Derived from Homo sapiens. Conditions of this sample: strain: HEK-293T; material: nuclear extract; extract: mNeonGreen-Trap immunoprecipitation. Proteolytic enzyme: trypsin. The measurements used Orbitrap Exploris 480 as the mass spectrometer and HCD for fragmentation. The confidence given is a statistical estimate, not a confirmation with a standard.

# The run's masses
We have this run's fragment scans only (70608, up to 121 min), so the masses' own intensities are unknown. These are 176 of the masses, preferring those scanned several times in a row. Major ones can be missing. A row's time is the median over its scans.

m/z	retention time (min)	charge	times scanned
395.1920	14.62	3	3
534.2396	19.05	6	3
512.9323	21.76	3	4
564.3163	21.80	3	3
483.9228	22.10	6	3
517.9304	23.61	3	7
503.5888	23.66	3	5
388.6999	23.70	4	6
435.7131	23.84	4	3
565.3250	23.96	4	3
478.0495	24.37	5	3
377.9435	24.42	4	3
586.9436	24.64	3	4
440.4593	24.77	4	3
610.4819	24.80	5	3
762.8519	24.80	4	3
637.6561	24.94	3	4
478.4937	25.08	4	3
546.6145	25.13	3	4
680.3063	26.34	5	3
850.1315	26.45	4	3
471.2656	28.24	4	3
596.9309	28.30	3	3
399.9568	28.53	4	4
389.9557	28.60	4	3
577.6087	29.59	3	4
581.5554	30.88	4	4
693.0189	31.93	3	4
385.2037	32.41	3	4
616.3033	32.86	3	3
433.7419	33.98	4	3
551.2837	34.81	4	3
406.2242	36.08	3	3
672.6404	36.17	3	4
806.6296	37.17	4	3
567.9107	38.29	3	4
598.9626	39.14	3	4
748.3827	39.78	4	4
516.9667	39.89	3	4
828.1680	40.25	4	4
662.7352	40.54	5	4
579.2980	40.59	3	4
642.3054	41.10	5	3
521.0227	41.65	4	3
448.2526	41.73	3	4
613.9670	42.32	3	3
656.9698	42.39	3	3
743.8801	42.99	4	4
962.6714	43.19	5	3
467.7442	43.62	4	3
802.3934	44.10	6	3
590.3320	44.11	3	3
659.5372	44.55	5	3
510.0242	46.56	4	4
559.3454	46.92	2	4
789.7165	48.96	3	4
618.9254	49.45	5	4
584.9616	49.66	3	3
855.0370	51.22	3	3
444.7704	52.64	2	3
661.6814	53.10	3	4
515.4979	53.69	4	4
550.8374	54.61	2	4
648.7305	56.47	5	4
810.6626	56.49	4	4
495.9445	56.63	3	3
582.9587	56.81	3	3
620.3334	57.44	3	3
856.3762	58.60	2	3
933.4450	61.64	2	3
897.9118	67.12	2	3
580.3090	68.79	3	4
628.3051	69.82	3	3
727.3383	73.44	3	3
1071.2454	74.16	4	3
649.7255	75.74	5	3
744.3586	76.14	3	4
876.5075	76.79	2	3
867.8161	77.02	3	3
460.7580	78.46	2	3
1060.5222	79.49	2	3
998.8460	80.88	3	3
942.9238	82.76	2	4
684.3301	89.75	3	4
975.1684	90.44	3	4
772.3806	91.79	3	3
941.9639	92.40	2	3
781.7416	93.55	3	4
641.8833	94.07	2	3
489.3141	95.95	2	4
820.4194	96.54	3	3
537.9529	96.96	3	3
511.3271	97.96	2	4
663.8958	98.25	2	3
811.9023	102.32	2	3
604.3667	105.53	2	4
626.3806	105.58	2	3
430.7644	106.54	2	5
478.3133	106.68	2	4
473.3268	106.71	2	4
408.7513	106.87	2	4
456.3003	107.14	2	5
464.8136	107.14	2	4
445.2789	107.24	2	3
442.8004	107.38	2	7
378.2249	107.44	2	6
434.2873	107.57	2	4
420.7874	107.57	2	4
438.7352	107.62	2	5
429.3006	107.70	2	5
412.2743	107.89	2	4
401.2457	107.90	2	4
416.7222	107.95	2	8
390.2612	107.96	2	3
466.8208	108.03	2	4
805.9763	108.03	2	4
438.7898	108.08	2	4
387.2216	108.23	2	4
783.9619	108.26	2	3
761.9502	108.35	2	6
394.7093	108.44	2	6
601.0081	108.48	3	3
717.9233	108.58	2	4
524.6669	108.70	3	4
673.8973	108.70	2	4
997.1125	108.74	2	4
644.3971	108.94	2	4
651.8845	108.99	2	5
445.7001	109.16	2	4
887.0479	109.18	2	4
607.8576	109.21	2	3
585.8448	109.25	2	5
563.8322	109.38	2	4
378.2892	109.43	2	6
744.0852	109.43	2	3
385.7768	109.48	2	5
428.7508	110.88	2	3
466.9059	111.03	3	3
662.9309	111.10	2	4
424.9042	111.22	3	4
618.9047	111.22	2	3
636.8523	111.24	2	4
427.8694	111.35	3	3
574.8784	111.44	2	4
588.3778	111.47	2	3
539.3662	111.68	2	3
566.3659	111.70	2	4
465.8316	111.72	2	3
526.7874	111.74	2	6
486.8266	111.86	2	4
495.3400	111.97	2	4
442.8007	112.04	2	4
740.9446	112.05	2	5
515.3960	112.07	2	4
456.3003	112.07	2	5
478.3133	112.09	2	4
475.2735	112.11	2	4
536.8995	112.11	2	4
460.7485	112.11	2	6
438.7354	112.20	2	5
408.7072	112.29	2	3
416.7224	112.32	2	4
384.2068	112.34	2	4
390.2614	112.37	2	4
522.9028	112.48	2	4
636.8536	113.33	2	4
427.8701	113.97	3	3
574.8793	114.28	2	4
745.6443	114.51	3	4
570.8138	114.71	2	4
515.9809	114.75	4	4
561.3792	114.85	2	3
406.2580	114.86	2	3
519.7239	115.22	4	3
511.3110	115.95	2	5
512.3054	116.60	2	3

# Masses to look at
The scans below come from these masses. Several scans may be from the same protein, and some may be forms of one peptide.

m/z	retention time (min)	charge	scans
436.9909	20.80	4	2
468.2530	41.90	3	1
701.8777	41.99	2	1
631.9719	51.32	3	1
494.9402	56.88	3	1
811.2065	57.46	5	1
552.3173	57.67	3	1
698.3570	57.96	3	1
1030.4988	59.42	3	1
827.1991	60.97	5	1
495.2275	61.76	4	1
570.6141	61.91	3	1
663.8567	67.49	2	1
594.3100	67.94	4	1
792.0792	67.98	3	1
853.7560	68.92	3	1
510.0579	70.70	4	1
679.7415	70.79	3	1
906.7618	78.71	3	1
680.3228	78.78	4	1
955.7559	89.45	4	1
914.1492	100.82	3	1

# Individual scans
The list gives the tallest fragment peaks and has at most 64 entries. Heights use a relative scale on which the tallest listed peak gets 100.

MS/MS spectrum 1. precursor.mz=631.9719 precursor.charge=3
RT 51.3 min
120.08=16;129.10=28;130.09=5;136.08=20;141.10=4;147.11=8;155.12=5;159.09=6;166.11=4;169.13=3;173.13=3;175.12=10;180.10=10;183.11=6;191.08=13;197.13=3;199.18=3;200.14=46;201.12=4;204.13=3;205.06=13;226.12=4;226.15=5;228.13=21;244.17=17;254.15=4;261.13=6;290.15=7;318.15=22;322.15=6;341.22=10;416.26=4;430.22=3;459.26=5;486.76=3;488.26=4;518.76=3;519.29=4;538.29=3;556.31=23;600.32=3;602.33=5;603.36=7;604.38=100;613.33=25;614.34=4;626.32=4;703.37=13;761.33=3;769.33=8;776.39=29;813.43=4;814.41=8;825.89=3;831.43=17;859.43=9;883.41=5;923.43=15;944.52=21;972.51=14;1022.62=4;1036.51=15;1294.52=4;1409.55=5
ID: KDGEMDRNFDTLDLPK
Confidence: 90%
Also possible: none close
Peak labels: y1 at 147.11; y2 at 244.17; y15++ at 883.41; b13++ at 769.33; y1-H2O at 129.10; y1-NH3 at 130.09; y2-H2O at 226.15; b2-H2O at 226.12; F immonium at 120.08
Likely also present: NILM[Oxidation]YGPPGTGK, 2+, precursor 632.32. Ions: y2 at 204.13; b2 at 228.13; b3 at 341.22; y5 at 459.26; b4 at 488.26; y6 at 556.31; y7 at 613.33; y8 at 776.39; y9 at 923.43; y10 at 1036.51

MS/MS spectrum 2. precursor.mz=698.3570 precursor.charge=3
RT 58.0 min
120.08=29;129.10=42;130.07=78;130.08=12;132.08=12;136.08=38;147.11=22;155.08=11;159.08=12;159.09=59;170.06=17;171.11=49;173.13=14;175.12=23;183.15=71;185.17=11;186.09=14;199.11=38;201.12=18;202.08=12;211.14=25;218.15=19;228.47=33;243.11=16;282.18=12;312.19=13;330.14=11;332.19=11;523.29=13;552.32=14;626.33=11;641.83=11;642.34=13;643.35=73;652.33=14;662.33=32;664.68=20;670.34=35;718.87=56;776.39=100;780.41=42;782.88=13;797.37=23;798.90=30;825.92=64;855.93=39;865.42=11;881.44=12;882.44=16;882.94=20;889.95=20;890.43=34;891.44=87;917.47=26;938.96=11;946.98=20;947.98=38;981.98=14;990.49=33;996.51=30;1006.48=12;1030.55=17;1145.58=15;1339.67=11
ID: ISNQVDLSNVCAQYRQVR
Confidence: 90%
Also possible: none close
Peak labels: y1 at 175.12; y11++ at 662.33; y12++ at 718.87; y13++ at 776.39; y14++ at 825.92; y15++ at 889.95; y16++ at 946.98; y17++ at 990.49; b2 at 201.12; y8-NH3 at 1006.48; y15-NH3++ at 881.44; y17-NH3++ at 981.98; a2 at 173.13; int. SNQ at 330.14; Y immonium at 136.08

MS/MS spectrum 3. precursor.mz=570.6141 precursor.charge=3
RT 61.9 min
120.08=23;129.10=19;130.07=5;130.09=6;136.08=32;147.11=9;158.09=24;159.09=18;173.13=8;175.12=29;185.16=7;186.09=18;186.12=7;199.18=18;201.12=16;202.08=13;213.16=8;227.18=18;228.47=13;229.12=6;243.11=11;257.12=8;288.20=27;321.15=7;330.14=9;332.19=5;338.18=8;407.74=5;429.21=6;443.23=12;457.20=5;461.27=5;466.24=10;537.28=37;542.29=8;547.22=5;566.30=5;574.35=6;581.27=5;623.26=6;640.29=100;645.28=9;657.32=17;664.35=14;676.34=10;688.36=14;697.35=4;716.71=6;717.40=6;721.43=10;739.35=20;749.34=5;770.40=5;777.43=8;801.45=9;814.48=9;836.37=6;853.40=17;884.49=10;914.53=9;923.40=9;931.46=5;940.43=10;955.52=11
ID: ISNQVDLSNVCAQYR
Confidence: 99%
Also possible: none close
Peak labels: y1 at 175.12; y2 at 338.18; y3 at 466.24; y4 at 537.28; y5 at 640.29; y6 at 739.35; y7 at 853.40; y8 at 940.43; b2 at 201.12; b4 at 443.23; b5 at 542.29; b6 at 657.32; b7 at 770.40; y1-NH3 at 158.09; y2-NH3 at 321.15; y5-NH3 at 623.26; y7-NH3 at 836.37; y8-NH3 at 923.40; a2 at 173.13; int. SN at 202.08; int. DL at 229.12; int. NQ at 243.11; int. SNQ at 330.14; int. SNQV at 429.21; int. NQVD at 457.20; Y immonium at 136.08

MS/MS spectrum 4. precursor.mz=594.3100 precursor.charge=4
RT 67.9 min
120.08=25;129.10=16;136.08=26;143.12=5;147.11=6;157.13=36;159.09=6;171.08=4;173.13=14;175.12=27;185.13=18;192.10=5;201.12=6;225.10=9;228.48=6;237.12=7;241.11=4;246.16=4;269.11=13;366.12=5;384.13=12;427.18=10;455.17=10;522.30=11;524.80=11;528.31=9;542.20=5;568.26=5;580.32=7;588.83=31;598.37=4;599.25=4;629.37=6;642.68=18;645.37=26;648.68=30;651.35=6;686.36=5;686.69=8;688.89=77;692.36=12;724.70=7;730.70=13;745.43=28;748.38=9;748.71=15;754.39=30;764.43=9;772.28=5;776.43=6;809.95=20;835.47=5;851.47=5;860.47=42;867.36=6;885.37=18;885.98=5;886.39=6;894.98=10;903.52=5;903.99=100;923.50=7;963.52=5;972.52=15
ID: LADMHSTEISLQQRLEYIAR
Confidence: 99%
Also possible: none close
Peak labels: y1 at 175.12; y2 at 246.16; y4 at 522.30; y5 at 651.35; y6 at 764.43; y8++ at 524.80; y9++ at 588.83; y10++ at 645.37; y11++ at 688.89; y12++ at 745.43; y13++ at 809.95; y14++ at 860.47; y15++ at 903.99; y16++ at 972.52; y16+++ at 648.68; y17+++ at 692.36; y18+++ at 730.70; y19+++ at 754.39; b2 at 185.13; b5 at 568.26; b8 at 885.37; y9-NH3++ at 580.32; y14-H2O++ at 851.47; y15-H2O++ at 894.98; y16-H2O++ at 963.52; b8-H2O at 867.36; a2 at 157.13; int. IS-CO at 173.13; int. IS at 201.12; int. HS at 225.10; int. MH-CO at 241.11; int. MH at 269.11; int. DMH at 384.13; int. ADMH at 455.17; Y immonium at 136.08

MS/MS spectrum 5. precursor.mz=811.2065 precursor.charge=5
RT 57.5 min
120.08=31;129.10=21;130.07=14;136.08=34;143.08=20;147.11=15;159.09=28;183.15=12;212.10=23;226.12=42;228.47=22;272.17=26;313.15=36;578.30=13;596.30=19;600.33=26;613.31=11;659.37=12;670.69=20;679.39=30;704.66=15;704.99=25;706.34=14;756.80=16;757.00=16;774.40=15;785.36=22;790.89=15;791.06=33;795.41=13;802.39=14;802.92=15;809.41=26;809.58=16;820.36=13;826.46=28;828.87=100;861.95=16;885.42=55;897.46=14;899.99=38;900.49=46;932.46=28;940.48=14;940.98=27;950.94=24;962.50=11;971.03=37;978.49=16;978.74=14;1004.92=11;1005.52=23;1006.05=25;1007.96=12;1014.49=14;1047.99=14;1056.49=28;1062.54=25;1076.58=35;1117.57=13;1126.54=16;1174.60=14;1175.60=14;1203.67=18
ID: AAPQSPSVPKKPGPPVLSSDPNMLSNEEAGHHFEQMLK
Confidence: 90%
Also possible: none close
Peak labels: y1 at 147.11; y6 at 795.41; y7 at 932.46; y9 at 1126.54; y13++ at 785.36; y14++ at 828.87; y15++ at 885.42; y16++ at 950.94; y17++ at 1007.96; y18++ at 1056.49; y18+++ at 704.66; b2 at 143.08; b20++ at 971.03; b22++ at 1076.58; y1-H2O at 129.10; y14-NH3++ at 820.36; int. PQS at 313.15; int. PQSPSV at 596.30; F immonium at 120.08; y18+++ isotope at 704.99

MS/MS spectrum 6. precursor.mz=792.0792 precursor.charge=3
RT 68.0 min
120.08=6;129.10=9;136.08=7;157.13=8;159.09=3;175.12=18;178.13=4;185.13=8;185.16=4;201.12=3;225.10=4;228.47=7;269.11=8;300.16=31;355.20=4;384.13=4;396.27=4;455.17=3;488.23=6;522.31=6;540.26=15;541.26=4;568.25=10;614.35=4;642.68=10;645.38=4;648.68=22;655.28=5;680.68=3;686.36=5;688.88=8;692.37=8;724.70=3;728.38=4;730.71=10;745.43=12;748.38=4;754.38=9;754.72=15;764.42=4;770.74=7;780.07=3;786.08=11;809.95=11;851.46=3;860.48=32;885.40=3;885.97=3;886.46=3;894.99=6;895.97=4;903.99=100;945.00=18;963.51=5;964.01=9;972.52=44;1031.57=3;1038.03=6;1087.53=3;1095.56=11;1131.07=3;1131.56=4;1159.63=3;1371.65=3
Same neutral mass as scan 4, at another charge and at about the same time. The peaks in common include scan 4's y12++, y13++, y14++, y15++, y16++, y17+++, y18+++ and y19+++.
ID: LADMHSTEISLQQRLEYIAR
Confidence: 99%
Also possible: none close
Peak labels: y1 at 175.12; y4 at 522.31; y6 at 764.42; y10++ at 645.38; y11++ at 688.88; y12++ at 745.43; y13++ at 809.95; y14++ at 860.48; y15++ at 903.99; y16++ at 972.52; y17++ at 1038.03; y17+++ at 692.37; y18++ at 1095.56; y18+++ at 730.71; y19++ at 1131.07; y19+++ at 754.38; b2 at 185.13; b3 at 300.16; b5 at 568.25; b6 at 655.28; y8-NH3 at 1031.57; y9-NH3 at 1159.63; y14-H2O++ at 851.46; y15-H2O++ at 894.99; y16-H2O++ at 963.51; y16-NH3++ at 964.01; a2 at 157.13; a5 at 540.26; precursor-H2O+++ at 786.08; int. IS at 201.12; int. HS at 225.10; int. MH at 269.11; int. DMH at 384.13; int. ADMH at 455.17; Y immonium at 136.08; y19+++ isotope at 754.72

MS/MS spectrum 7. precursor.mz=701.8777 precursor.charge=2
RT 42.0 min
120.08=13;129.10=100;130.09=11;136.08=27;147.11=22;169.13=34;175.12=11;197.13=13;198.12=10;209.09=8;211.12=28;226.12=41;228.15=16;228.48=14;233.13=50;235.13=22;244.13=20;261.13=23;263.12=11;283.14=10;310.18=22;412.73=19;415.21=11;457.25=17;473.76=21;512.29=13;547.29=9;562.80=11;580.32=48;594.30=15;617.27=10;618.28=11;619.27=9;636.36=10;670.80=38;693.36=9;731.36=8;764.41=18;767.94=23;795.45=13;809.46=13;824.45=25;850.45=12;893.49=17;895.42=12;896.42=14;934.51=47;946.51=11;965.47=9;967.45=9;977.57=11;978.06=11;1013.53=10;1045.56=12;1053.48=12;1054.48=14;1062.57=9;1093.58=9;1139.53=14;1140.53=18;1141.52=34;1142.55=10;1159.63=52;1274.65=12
ID: KDPQGLGLHFYK
Confidence: 99%
Also possible: none close
Peak labels: y1 at 147.11; y2 at 310.18; y3 at 457.25; y4 at 594.30; y6 at 764.41; y8 at 934.51; y9 at 1062.57; y10 at 1159.63; y10++ at 580.32; y11 at 1274.65; b2 at 244.13; b8 at 809.46; b9 at 946.51; b9++ at 473.76; b10 at 1093.58; b10++ at 547.29; y1-H2O at 129.10; y1-NH3 at 130.09; b2-H2O at 226.12; precursor-NH3++ at 693.36; int. PQG at 283.14; F immonium at 120.08; Y immonium at 136.08

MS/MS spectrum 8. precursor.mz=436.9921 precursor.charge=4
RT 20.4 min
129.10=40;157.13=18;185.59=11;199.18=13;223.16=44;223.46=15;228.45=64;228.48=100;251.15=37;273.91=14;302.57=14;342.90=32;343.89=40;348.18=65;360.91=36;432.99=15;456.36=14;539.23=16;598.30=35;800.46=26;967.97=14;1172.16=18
ID: HLLAARPPGHPGAAHSR
Confidence: 60%
Also possible: something else [40%]
Peak labels: y6 at 598.30; y7++ at 348.18; b2 at 251.15; a2 at 223.16

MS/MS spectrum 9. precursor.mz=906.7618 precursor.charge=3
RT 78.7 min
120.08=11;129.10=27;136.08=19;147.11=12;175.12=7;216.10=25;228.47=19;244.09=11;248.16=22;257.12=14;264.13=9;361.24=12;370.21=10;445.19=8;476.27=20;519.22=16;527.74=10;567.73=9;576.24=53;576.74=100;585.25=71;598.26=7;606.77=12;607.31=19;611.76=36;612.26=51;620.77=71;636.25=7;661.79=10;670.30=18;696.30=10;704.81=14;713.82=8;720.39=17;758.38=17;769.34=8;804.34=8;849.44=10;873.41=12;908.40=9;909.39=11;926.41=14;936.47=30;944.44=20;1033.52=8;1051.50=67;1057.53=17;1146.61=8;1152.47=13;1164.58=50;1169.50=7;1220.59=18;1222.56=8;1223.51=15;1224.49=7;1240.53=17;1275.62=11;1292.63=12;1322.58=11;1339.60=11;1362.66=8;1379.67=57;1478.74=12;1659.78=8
ID: QYSHHSSVQDAVSQLDSELMDITK
Confidence: 99%
Also possible: none close
Peak labels: y1 at 147.11; y2 at 248.16; y3 at 361.24; y4 at 476.27; y5 at 607.31; y6 at 720.39; y7 at 849.44; y8 at 936.47; y9 at 1051.50; y10 at 1164.58; y11 at 1292.63; y12 at 1379.67; y13 at 1478.74; b8 at 926.41; b9++ at 527.74; b10 at 1169.50; b10++ at 585.25; b11 at 1240.53; b11++ at 620.77; b12 at 1339.60; b12++ at 670.30; b13++ at 713.82; y1-H2O at 129.10; y11-NH3 at 1275.62; b5-NH3 at 636.25; b8-H2O at 908.40; b8-NH3 at 909.39; b9-NH3++ at 519.22; b10-NH3 at 1152.47; b10-H2O++ at 576.24; b10-NH3++ at 576.74; b11-NH3 at 1223.51; b11-H2O++ at 611.76; b11-NH3++ at 612.26; b12-NH3 at 1322.58; b12-NH3++ at 661.79; b13-H2O++ at 704.81; b14-NH3++ at 769.34; a2 at 264.13; int. SQ at 216.10; int. QD at 244.09; Y immonium at 136.08
Likely also present: AANLLLGYKNPDQVYLADYGLSYR, 3+, precursor 906.47. Ions: y1 at 175.12; b3 at 257.12; b4 at 370.21; y6 at 758.38; y7 at 873.41; y8 at 944.44; y9 at 1057.53; y10 at 1220.59

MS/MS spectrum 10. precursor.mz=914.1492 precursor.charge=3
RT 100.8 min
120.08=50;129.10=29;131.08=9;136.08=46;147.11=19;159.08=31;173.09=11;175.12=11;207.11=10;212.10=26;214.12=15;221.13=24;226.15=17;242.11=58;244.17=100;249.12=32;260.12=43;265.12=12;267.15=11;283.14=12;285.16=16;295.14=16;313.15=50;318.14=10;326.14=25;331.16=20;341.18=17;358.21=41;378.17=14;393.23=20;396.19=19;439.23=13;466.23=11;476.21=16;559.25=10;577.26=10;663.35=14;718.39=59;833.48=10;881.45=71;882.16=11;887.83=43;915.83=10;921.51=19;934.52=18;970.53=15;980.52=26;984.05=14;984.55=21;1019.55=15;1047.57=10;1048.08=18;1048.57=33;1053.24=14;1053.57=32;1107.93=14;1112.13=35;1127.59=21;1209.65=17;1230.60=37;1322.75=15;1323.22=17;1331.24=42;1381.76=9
ID: QVPVGPDGLPLLDGGPPLGPFADGALDR
Confidence: 60%
Also possible: something else [40%]
Peak labels: y1 at 175.12; y13++ at 663.35; F immonium at 120.08
Likely also present: YFAGNLASGGAAGATSLCFVYPLDFAR, 3+, precursor 913.78. Ions: y3 at 393.23; y6 at 718.39; y7 at 881.45; y8 at 980.52; y9 at 1127.59; y10 at 1230.60

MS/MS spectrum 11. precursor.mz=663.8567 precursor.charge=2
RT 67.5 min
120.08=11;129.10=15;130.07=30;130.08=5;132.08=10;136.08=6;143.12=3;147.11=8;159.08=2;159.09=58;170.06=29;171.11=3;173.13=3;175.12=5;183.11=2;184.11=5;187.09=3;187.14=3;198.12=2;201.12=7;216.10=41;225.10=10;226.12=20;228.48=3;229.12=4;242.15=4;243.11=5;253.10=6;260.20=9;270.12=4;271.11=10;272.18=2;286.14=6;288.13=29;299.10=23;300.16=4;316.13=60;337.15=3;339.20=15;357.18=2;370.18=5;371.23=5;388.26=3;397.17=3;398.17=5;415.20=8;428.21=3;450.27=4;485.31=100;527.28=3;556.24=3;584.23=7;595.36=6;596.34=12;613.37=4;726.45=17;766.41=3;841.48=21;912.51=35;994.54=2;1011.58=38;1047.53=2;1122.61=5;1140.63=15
ID: WEVADLQPQLK
Confidence: 99%
Also possible: none close
Peak labels: y1 at 147.11; y2 at 260.20; y3 at 388.26; y4 at 485.31; y5 at 613.37; y6 at 726.45; y7 at 841.48; y8 at 912.51; y9 at 1011.58; y10 at 1140.63; b2 at 316.13; b3 at 415.20; y1-H2O at 129.10; y1-NH3 at 130.08; y3-NH3 at 371.23; y5-NH3 at 596.34; y10-H2O at 1122.61; a2 at 288.13; int. VA-CO at 143.12; int. VA at 171.11; int. QP-CO at 198.12; int. EV-CO at 201.12; int. QP at 226.12; int. EV at 229.12; int. LQ at 242.15; int. VAD at 286.14; int. EVA at 300.16; int. LQP at 339.20; int. DLQ at 357.18; int. ADLQ at 428.21; W immonium at 159.09

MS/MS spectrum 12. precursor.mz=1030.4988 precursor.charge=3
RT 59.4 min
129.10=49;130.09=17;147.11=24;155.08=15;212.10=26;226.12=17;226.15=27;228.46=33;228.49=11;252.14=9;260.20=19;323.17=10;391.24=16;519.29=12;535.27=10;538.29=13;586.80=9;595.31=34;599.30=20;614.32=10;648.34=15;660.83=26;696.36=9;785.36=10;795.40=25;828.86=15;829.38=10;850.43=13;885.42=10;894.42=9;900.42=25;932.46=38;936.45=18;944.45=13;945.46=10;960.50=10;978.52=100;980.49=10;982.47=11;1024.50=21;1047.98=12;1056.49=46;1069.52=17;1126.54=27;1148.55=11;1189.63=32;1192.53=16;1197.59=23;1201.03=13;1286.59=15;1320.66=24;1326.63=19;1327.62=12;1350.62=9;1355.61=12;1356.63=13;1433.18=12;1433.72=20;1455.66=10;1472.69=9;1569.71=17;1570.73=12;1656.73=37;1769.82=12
Compared with scan 5, this peptide measures about 962.52 Da lighter. Recurring here: that scan's y1, y6, y7, y9, y13++, y14++, y15++ and y18++. Shifted by that mass, divided by the ion's charge: that scan's b22++ to 595.31 (b12++ here).
ID: KPGPPVLSSDPNMLSNEEAGHHFEQMLK
Confidence: 99%
Also possible: none close
Peak labels: y1 at 147.11; y2 at 260.20; y3 at 391.24; y4 at 519.29; y5 at 648.34; y6 at 795.40; y7 at 932.46; y8 at 1069.52; y8++ at 535.27; y9 at 1126.54; y10 at 1197.59; y10++ at 599.30; y11 at 1326.63; y12 at 1455.66; y13 at 1569.71; y13++ at 785.36; y14 at 1656.73; y14++ at 828.86; y15 at 1769.82; y15++ at 885.42; y18++ at 1056.49; y21++ at 1201.03; y24++ at 1355.61; y25+++ at 936.45; b2 at 226.15; b10 at 978.52; b11++ at 538.29; b12 at 1189.63; b12++ at 595.31; b13 at 1320.66; b13++ at 660.83; b14 at 1433.72; b19++ at 982.47; y1-H2O at 129.10; y1-NH3 at 130.09; y18-NH3++ at 1047.98; y21-NH3++ at 1192.53; y27-NH3++ at 1472.69; b10-H2O at 960.50; b12-NH3++ at 586.80; precursor-H2O+++ at 1024.50; int. PG at 155.08; int. PN at 212.10; int. PGP at 252.14

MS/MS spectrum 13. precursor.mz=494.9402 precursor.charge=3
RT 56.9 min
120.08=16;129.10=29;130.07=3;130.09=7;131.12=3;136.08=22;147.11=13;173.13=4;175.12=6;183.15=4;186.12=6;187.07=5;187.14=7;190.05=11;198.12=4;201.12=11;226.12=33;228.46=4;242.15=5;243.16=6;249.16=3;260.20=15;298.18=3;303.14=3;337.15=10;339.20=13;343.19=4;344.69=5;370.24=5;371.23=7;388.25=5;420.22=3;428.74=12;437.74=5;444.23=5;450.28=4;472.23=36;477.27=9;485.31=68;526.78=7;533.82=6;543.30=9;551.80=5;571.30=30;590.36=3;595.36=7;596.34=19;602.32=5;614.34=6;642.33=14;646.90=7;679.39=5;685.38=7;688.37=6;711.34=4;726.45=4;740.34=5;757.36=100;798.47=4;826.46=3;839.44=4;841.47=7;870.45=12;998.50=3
Relative to scan 11, the neutral mass is about 156.10 Da heavier. The peaks in common include that scan's y1, y2, y3, y4, y6 and y7. Shifted by that mass: that scan's b2 to 472.23 (b3 here), b3 to 571.30 (b4 here).
ID: RWEVADLQPQLK
Confidence: 99%
Also possible: none close
Peak labels: y1 at 147.11; y2 at 260.20; y3 at 388.25; y4 at 485.31; y4++ at 243.16; y6 at 726.45; y7 at 841.47; b2 at 343.19; b3 at 472.23; b4 at 571.30; b5 at 642.33; b6 at 757.36; b7 at 870.45; b8 at 998.50; y1-H2O at 129.10; y1-NH3 at 130.09; y3-H2O at 370.24; y3-NH3 at 371.23; y5-NH3 at 596.34; b6-NH3 at 740.34; a3 at 444.23; a4 at 543.30; a5 at 614.34; int. AD at 187.07; int. QP-CO at 198.12; int. QP at 226.12; int. LQ at 242.15; int. LQP at 339.20

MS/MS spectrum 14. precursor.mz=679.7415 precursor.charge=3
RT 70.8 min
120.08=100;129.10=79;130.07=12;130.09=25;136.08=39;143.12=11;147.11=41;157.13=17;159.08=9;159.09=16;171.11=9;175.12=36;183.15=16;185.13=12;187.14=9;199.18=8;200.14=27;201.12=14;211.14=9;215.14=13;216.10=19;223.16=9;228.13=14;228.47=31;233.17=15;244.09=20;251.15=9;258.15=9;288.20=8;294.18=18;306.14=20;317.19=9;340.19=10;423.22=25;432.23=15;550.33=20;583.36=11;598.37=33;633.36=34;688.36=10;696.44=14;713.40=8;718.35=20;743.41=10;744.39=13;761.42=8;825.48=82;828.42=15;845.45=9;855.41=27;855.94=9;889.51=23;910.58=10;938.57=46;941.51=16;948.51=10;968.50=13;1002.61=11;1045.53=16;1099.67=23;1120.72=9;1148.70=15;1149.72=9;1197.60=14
ID: AIREIIELPLKQPELFK
Confidence: 99%
Also possible: none close
Peak labels: y1 at 147.11; y2 at 294.18; y5 at 633.36; y6 at 761.42; y7 at 889.51; y8 at 1002.61; y9++ at 550.33; b2 at 185.13; b5 at 583.36; b6 at 696.44; b7 at 825.48; b8 at 938.57; b10 at 1148.70; y1-H2O at 129.10; y1-NH3 at 130.09; y6-H2O at 743.41; y6-NH3 at 744.39; a2 at 157.13; int. LP-CO at 183.15; int. LP at 211.14; int. ELP at 340.19; F immonium at 120.08

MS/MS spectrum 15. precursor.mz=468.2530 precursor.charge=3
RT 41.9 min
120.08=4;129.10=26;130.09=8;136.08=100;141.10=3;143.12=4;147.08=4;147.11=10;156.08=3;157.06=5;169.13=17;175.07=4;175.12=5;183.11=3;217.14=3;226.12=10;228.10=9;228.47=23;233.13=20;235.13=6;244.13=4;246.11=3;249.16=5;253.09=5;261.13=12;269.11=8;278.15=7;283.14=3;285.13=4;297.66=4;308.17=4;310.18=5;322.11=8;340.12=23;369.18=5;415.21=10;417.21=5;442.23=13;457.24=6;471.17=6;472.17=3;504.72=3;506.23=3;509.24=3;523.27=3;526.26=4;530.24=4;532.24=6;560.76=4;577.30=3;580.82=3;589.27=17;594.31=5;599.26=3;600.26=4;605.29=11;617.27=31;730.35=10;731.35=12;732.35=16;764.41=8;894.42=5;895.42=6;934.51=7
The same neutral mass as scan 7, at another charge and at about the same time. Shared peaks include scan 7's b2, y1, y2, y3, y4, y6 and y8.
ID: KDPQGLGLHFYK
Confidence: 99%
Also possible: none close
Peak labels: y1 at 147.11; y2 at 310.18; y3 at 457.24; y4 at 594.31; y4++ at 297.66; y6 at 764.41; y8 at 934.51; b2 at 244.13; b4++ at 235.13; b5 at 526.26; y1-H2O at 129.10; y1-NH3 at 130.09; y2-NH3++ at 147.08; y9-NH3++ at 523.27; b2-H2O at 226.12; b5-NH3 at 509.24; int. PQG at 283.14; int. GLH at 308.17; F immonium at 120.08; Y immonium at 136.08
Likely also present: M[Oxidation]LSSAYISDHMK, 3+, precursor 466.88. Ions: b2 at 261.13; y2 at 278.15; y3 at 415.21; b5 at 506.23; y4 at 530.24; y5 at 617.27; y6 at 730.35

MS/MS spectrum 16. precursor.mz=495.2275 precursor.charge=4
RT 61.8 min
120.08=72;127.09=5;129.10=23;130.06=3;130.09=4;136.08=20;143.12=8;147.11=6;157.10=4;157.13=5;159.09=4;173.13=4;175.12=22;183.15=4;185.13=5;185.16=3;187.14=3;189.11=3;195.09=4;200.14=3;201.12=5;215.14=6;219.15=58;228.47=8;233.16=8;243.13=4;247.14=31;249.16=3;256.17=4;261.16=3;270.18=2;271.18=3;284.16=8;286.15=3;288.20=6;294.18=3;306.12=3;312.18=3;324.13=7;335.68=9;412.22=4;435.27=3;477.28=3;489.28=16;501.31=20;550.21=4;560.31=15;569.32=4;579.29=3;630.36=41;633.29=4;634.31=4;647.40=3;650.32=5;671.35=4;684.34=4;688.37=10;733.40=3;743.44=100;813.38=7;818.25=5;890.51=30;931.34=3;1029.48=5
ID: HGEPEEDIVGLQAFQER plus an aluminium ion in place of three protons (+23.958 Da), site not determined
Confidence: 40%
Also possible: something else [60%]
Peak labels: y1 at 175.12; y4 at 579.29; y5 at 650.32; b2 at 195.09; b3 at 324.13; b7 at 818.25; b8 at 931.34; y2-H2O at 286.15; y5-NH3 at 633.29; b3-H2O at 306.12; F immonium at 120.08

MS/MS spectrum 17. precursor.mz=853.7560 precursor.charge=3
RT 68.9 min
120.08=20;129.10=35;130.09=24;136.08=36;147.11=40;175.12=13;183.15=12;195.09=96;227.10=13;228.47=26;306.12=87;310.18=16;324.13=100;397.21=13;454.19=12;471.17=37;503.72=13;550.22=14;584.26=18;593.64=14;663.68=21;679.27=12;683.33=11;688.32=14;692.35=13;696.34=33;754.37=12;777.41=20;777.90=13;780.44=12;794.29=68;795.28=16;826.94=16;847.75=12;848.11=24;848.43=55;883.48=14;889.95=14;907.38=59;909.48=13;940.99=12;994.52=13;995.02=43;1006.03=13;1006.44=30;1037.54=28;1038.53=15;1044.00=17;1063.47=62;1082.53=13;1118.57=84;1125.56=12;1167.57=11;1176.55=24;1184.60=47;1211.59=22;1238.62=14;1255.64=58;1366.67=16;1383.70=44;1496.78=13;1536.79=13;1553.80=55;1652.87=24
ID: HGEPEEDIVGLQAFQERLNSYK
Confidence: 99%
Also possible: none close
Peak labels: y1 at 147.11; y2 at 310.18; y3 at 397.21; y6 at 780.44; y7 at 909.48; y8 at 1037.54; y9 at 1184.60; y10 at 1255.64; y11 at 1383.70; y11++ at 692.35; y12 at 1496.78; y13 at 1553.80; y13++ at 777.41; y14 at 1652.87; y14++ at 826.94; y15++ at 883.48; y16++ at 940.99; y19++ at 1118.57; y21++ at 1211.59; b2 at 195.09; b3 at 324.13; b5 at 550.22; b6 at 679.27; b7 at 794.29; b8 at 907.38; b8++ at 454.19; b9 at 1006.44; b9++ at 503.72; b10 at 1063.47; b11 at 1176.55; b13++ at 688.32; y1-H2O at 129.10; y1-NH3 at 130.09; y9-NH3 at 1167.57; y10-NH3 at 1238.62; y11-NH3 at 1366.67; y13-NH3 at 1536.79; b3-H2O at 306.12; precursor-H2O+++ at 847.75; int. EP at 227.10; int. PEED at 471.17; int. PEEDI at 584.26; int. PEEDIV at 683.33; F immonium at 120.08; Y immonium at 136.08

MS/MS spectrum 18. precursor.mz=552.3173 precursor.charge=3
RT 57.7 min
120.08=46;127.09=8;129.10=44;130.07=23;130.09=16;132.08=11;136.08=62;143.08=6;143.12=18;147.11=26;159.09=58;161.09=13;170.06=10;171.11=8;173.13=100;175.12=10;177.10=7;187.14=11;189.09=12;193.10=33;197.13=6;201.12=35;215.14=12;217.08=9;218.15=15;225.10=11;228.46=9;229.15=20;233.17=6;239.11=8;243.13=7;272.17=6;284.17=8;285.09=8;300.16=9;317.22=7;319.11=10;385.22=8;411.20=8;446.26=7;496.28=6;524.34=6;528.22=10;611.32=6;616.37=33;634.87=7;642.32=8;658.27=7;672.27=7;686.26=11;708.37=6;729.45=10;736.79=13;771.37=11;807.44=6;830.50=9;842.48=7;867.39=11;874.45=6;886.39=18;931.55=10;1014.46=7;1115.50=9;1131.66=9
ID: TVVSHSLTTLGLEVAK
Confidence: 99%
Also possible: none close
Peak labels: y1 at 147.11; y2 at 218.15; y3 at 317.22; y4 at 446.26; y6 at 616.37; y7 at 729.45; y8 at 830.50; y9 at 931.55; y11 at 1131.66; y12++ at 634.87; b2 at 201.12; b6 at 611.32; y1-H2O at 129.10; y1-NH3 at 130.09; b8-H2O at 807.44; a2 at 173.13; int. GLE at 300.16; int. VSHS at 411.20

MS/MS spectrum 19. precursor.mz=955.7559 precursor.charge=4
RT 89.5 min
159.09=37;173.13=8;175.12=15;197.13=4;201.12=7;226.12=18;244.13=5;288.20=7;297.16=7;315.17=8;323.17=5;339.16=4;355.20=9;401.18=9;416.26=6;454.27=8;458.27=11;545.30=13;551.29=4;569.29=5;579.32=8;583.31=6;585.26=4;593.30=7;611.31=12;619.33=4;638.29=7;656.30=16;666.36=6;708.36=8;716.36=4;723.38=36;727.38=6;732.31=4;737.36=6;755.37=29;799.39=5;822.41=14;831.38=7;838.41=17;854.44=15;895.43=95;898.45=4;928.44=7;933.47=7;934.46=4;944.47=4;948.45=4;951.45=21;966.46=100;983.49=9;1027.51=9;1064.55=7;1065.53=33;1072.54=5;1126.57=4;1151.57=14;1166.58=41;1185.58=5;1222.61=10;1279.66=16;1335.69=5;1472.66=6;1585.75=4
ID: ATAAPAGAPPQPQDLEFTKLPNGLVIASLENYSPVSR
Confidence: 90%
Also possible: none close
Peak labels: y1 at 175.12; y4 at 458.27; y5 at 545.30; y7 at 822.41; y8 at 951.45; y10 at 1151.57; y11 at 1222.61; y12 at 1335.69; b3 at 244.13; b4 at 315.17; b8 at 611.31; b9 at 708.36; b3-H2O at 226.12; b4-H2O at 297.16; b8-H2O at 593.30; int. PPQ at 323.17

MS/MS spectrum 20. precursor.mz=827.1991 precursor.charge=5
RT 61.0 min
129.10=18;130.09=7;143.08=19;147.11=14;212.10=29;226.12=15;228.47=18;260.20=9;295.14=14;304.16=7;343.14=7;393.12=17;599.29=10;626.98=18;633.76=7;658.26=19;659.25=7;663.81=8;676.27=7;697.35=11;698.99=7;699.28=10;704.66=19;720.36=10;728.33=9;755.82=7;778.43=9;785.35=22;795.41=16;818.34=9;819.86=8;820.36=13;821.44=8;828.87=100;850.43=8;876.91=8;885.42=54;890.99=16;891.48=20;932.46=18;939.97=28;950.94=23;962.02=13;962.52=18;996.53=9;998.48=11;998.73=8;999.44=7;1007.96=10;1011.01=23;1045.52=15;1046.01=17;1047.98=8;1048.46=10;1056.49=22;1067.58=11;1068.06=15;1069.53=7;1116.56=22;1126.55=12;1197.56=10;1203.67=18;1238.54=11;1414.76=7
Compared with scan 5, the neutral mass is about 79.96 Da heavier. Shared peaks include scan 5's y9, y13++, y14++, y15++, y16++, y17++, y18++ and y18+++. Shifted by that mass, divided by the ion's charge: scan 5's b20++ to 1011.01, b22++ to 1116.56.
ID: AAPQS[Phospho]PSVPKKPGPPVLSSDPNMLSNEEAGHHFEQMLK
Confidence: 65%
Also possible: AAPQSPS[Phospho]VPKKPGPPVLSSDPNMLSNEEAGHHFEQMLK [15%]; something else [20%]
Peak labels (best match): y1 at 147.11; y2 at 260.20; y6 at 795.41; y7 at 932.46; y8 at 1069.53; y9 at 1126.55; y10++ at 599.29; y11++ at 663.81; y12++ at 728.33; y13++ at 785.35; y14++ at 828.87; y15++ at 885.42; y16++ at 950.94; y17++ at 1007.96; y18++ at 1056.49; y18+++ at 704.66; b2 at 143.08; b8 at 818.34; b20++ at 1011.01; b22++ at 1116.56; y1-H2O at 129.10; y1-NH3 at 130.09; y14-H2O++ at 819.86; y14-NH3++ at 820.36; y15-NH3++ at 876.91; y17-NH3++ at 999.44; y18-NH3++ at 1047.98; b8-H3PO4 at 720.36; b20-H3PO4++ at 962.02; int. PN at 212.10; int. PQ at 226.12; int. PNM at 343.14; int. PQS[Phospho] at 393.12; int. PQS[Phospho]PSV at 676.27; b20-H3PO4++ isotope at 962.52

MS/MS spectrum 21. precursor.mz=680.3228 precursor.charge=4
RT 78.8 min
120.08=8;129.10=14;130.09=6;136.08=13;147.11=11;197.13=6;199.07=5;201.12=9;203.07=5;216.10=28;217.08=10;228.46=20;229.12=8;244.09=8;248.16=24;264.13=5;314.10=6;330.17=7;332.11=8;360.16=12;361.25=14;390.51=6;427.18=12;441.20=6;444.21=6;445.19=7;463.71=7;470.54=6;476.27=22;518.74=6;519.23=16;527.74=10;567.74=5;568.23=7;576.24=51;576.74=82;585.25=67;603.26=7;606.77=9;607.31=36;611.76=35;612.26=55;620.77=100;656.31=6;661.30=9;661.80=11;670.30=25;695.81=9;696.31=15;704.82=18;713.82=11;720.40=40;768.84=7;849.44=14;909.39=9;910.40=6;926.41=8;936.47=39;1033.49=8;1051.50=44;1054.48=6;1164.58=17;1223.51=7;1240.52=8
The same neutral mass as scan 9, at another charge and at about the same time. The peaks in common include that scan's y3, y4, y5, y6, y7, y8, y9 and y10.
ID: QYSHHSSVQDAVSQLDSELMDITK
Confidence: 99%
Also possible: none close
Peak labels: y1 at 147.11; y2 at 248.16; y3 at 361.25; y4 at 476.27; y5 at 607.31; y6 at 720.40; y7 at 849.44; y8 at 936.47; y9 at 1051.50; y10 at 1164.58; y19++ at 1033.49; b8 at 926.41; b8++ at 463.71; b9 at 1054.48; b9++ at 527.74; b10++ at 585.25; b10+++ at 390.51; b11 at 1240.52; b11++ at 620.77; b12++ at 670.30; b13++ at 713.82; y1-H2O at 129.10; y1-NH3 at 130.09; b8-NH3 at 909.39; b9-H2O++ at 518.74; b9-NH3++ at 519.23; b10-H2O++ at 576.24; b10-NH3++ at 576.74; b11-NH3 at 1223.51; b11-H2O++ at 611.76; b11-NH3++ at 612.26; b12-H2O++ at 661.30; b12-NH3++ at 661.80; b13-H2O++ at 704.82; b14-H2O++ at 768.84; a2 at 264.13; int. SE-H2O at 199.07; int. LD-CO at 201.12; int. DS at 203.07; int. SQ at 216.10; int. SE at 217.08; int. LD at 229.12; int. QD at 244.09; int. DSE-H2O at 314.10; int. SEL at 330.17; int. DSE at 332.11; int. LMD at 360.16; int. SQLD at 444.21; int. LDSE at 445.19; Y immonium at 136.08

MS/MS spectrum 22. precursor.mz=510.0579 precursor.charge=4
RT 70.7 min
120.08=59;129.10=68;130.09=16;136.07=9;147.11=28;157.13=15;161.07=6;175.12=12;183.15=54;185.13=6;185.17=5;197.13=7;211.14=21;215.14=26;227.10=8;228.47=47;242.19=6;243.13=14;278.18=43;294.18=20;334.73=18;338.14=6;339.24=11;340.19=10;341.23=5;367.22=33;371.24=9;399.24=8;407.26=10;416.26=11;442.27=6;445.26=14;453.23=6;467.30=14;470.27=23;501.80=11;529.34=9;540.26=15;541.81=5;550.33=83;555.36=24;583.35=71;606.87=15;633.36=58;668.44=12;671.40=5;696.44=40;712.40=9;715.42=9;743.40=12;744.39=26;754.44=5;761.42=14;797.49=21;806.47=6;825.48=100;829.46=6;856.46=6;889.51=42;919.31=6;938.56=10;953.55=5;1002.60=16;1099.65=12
Same neutral mass as scan 14, at another charge and at about the same time. The peaks in common include that scan's b8, y1, y2, y5, y6, y7, y8 and y9++.
ID: AIREIIELPLKQPELFK
Confidence: 99%
Also possible: none close
Peak labels: y1 at 147.11; y2 at 294.18; y3 at 407.26; y5 at 633.36; y6 at 761.42; y7 at 889.51; y7++ at 445.26; y8 at 1002.60; y8++ at 501.80; y9 at 1099.65; y9++ at 550.33; y9+++ at 367.22; y10++ at 606.87; y11++ at 671.40; b2 at 185.13; b3 at 341.23; b4 at 470.27; b5 at 583.35; b6 at 696.44; b7 at 825.48; b8 at 938.56; y1-H2O at 129.10; y1-NH3 at 130.09; y6-H2O at 743.40; y6-NH3 at 744.39; y9-NH3++ at 541.81; a2 at 157.13; a4 at 442.27; a5 at 555.36; a6 at 668.44; a7 at 797.49; int. LP-CO at 183.15; int. LP at 211.14; int. EI-CO at 215.14; int. PE at 227.10; int. LK at 242.19; int. EI at 243.13; int. PLK at 339.24; int. ELP at 340.19; int. PLKQ at 467.30; F immonium at 120.08
Likely also present: GMNWLAGLR, 2+, precursor 509.27. Ions: y1 at 175.12; y4 at 416.26; y5 at 529.34; y6 at 715.42; y7 at 829.46

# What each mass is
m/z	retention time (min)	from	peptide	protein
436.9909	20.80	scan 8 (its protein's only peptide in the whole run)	HLLAARPPGHPGAAHSR (uncertain)	ZBTB45, if the peptide is right (rests on one peptide)
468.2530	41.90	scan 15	KDPQGLGLHFYK	NUP155
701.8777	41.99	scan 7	KDPQGLGLHFYK	NUP155
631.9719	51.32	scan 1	KDGEMDRNFDTLDLPK	ARVCF
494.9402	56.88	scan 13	RWEVADLQPQLK	UQCRC2
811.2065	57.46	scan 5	AAPQSPSVPKKPGPPVLSSDPNMLSNEEAGHHFEQMLK	NUP155
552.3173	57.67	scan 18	TVVSHSLTTLGLEVAK	TMPO
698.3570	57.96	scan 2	ISNQVDLSNVCAQYRQVR	NUP155
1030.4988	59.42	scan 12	KPGPPVLSSDPNMLSNEEAGHHFEQMLK	NUP155
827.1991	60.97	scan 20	AAPQS[Phospho]PSVPKKPGPPVLSSDPNMLSNEEAGHHFEQMLK (uncertain)	NUP155, if the peptide is right
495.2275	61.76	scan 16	HGEPEEDIVGLQAFQER with an aluminium ion in place of three protons (+23.958 Da) (unlocalised) (only a guess)	NUP155, if the peptide is right
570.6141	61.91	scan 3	ISNQVDLSNVCAQYR	NUP155
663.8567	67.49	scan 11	WEVADLQPQLK	UQCRC2
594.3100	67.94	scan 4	LADMHSTEISLQQRLEYIAR	NUP155
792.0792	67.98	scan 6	LADMHSTEISLQQRLEYIAR	NUP155
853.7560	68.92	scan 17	HGEPEEDIVGLQAFQERLNSYK	NUP155
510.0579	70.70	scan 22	AIREIIELPLKQPELFK	AFG2A
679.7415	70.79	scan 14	AIREIIELPLKQPELFK	AFG2A
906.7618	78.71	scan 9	QYSHHSSVQDAVSQLDSELMDITK	NUP155
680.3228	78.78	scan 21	QYSHHSSVQDAVSQLDSELMDITK	NUP155
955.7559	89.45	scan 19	ATAAPAGAPPQPQDLEFTKLPNGLVIASLENYSPVSR	UQCRC2
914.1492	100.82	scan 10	QVPVGPDGLPLLDGGPPLGPFADGALDR (uncertain)	ARVCF, if the peptide is right

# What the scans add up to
- Scans 2, 3, 4, 5, 6, 7, 9, 12, 15, 17 and 21: 8 peptides of Nuclear pore complex protein Nup155 (NUP155, O75694). These scans cover residues 907-924, 940-973, 988-1025, 1101-1120 and 1164-1187 of its 1391 residues. Scans 16 and 20 may belong here too.
- Scans 11, 13 and 19: 3 peptides of Cytochrome b-c1 complex subunit 2, mitochondrial (UQCRC2, P22695). These scans cover residues 24-60 and 148-159 of its 453 residues.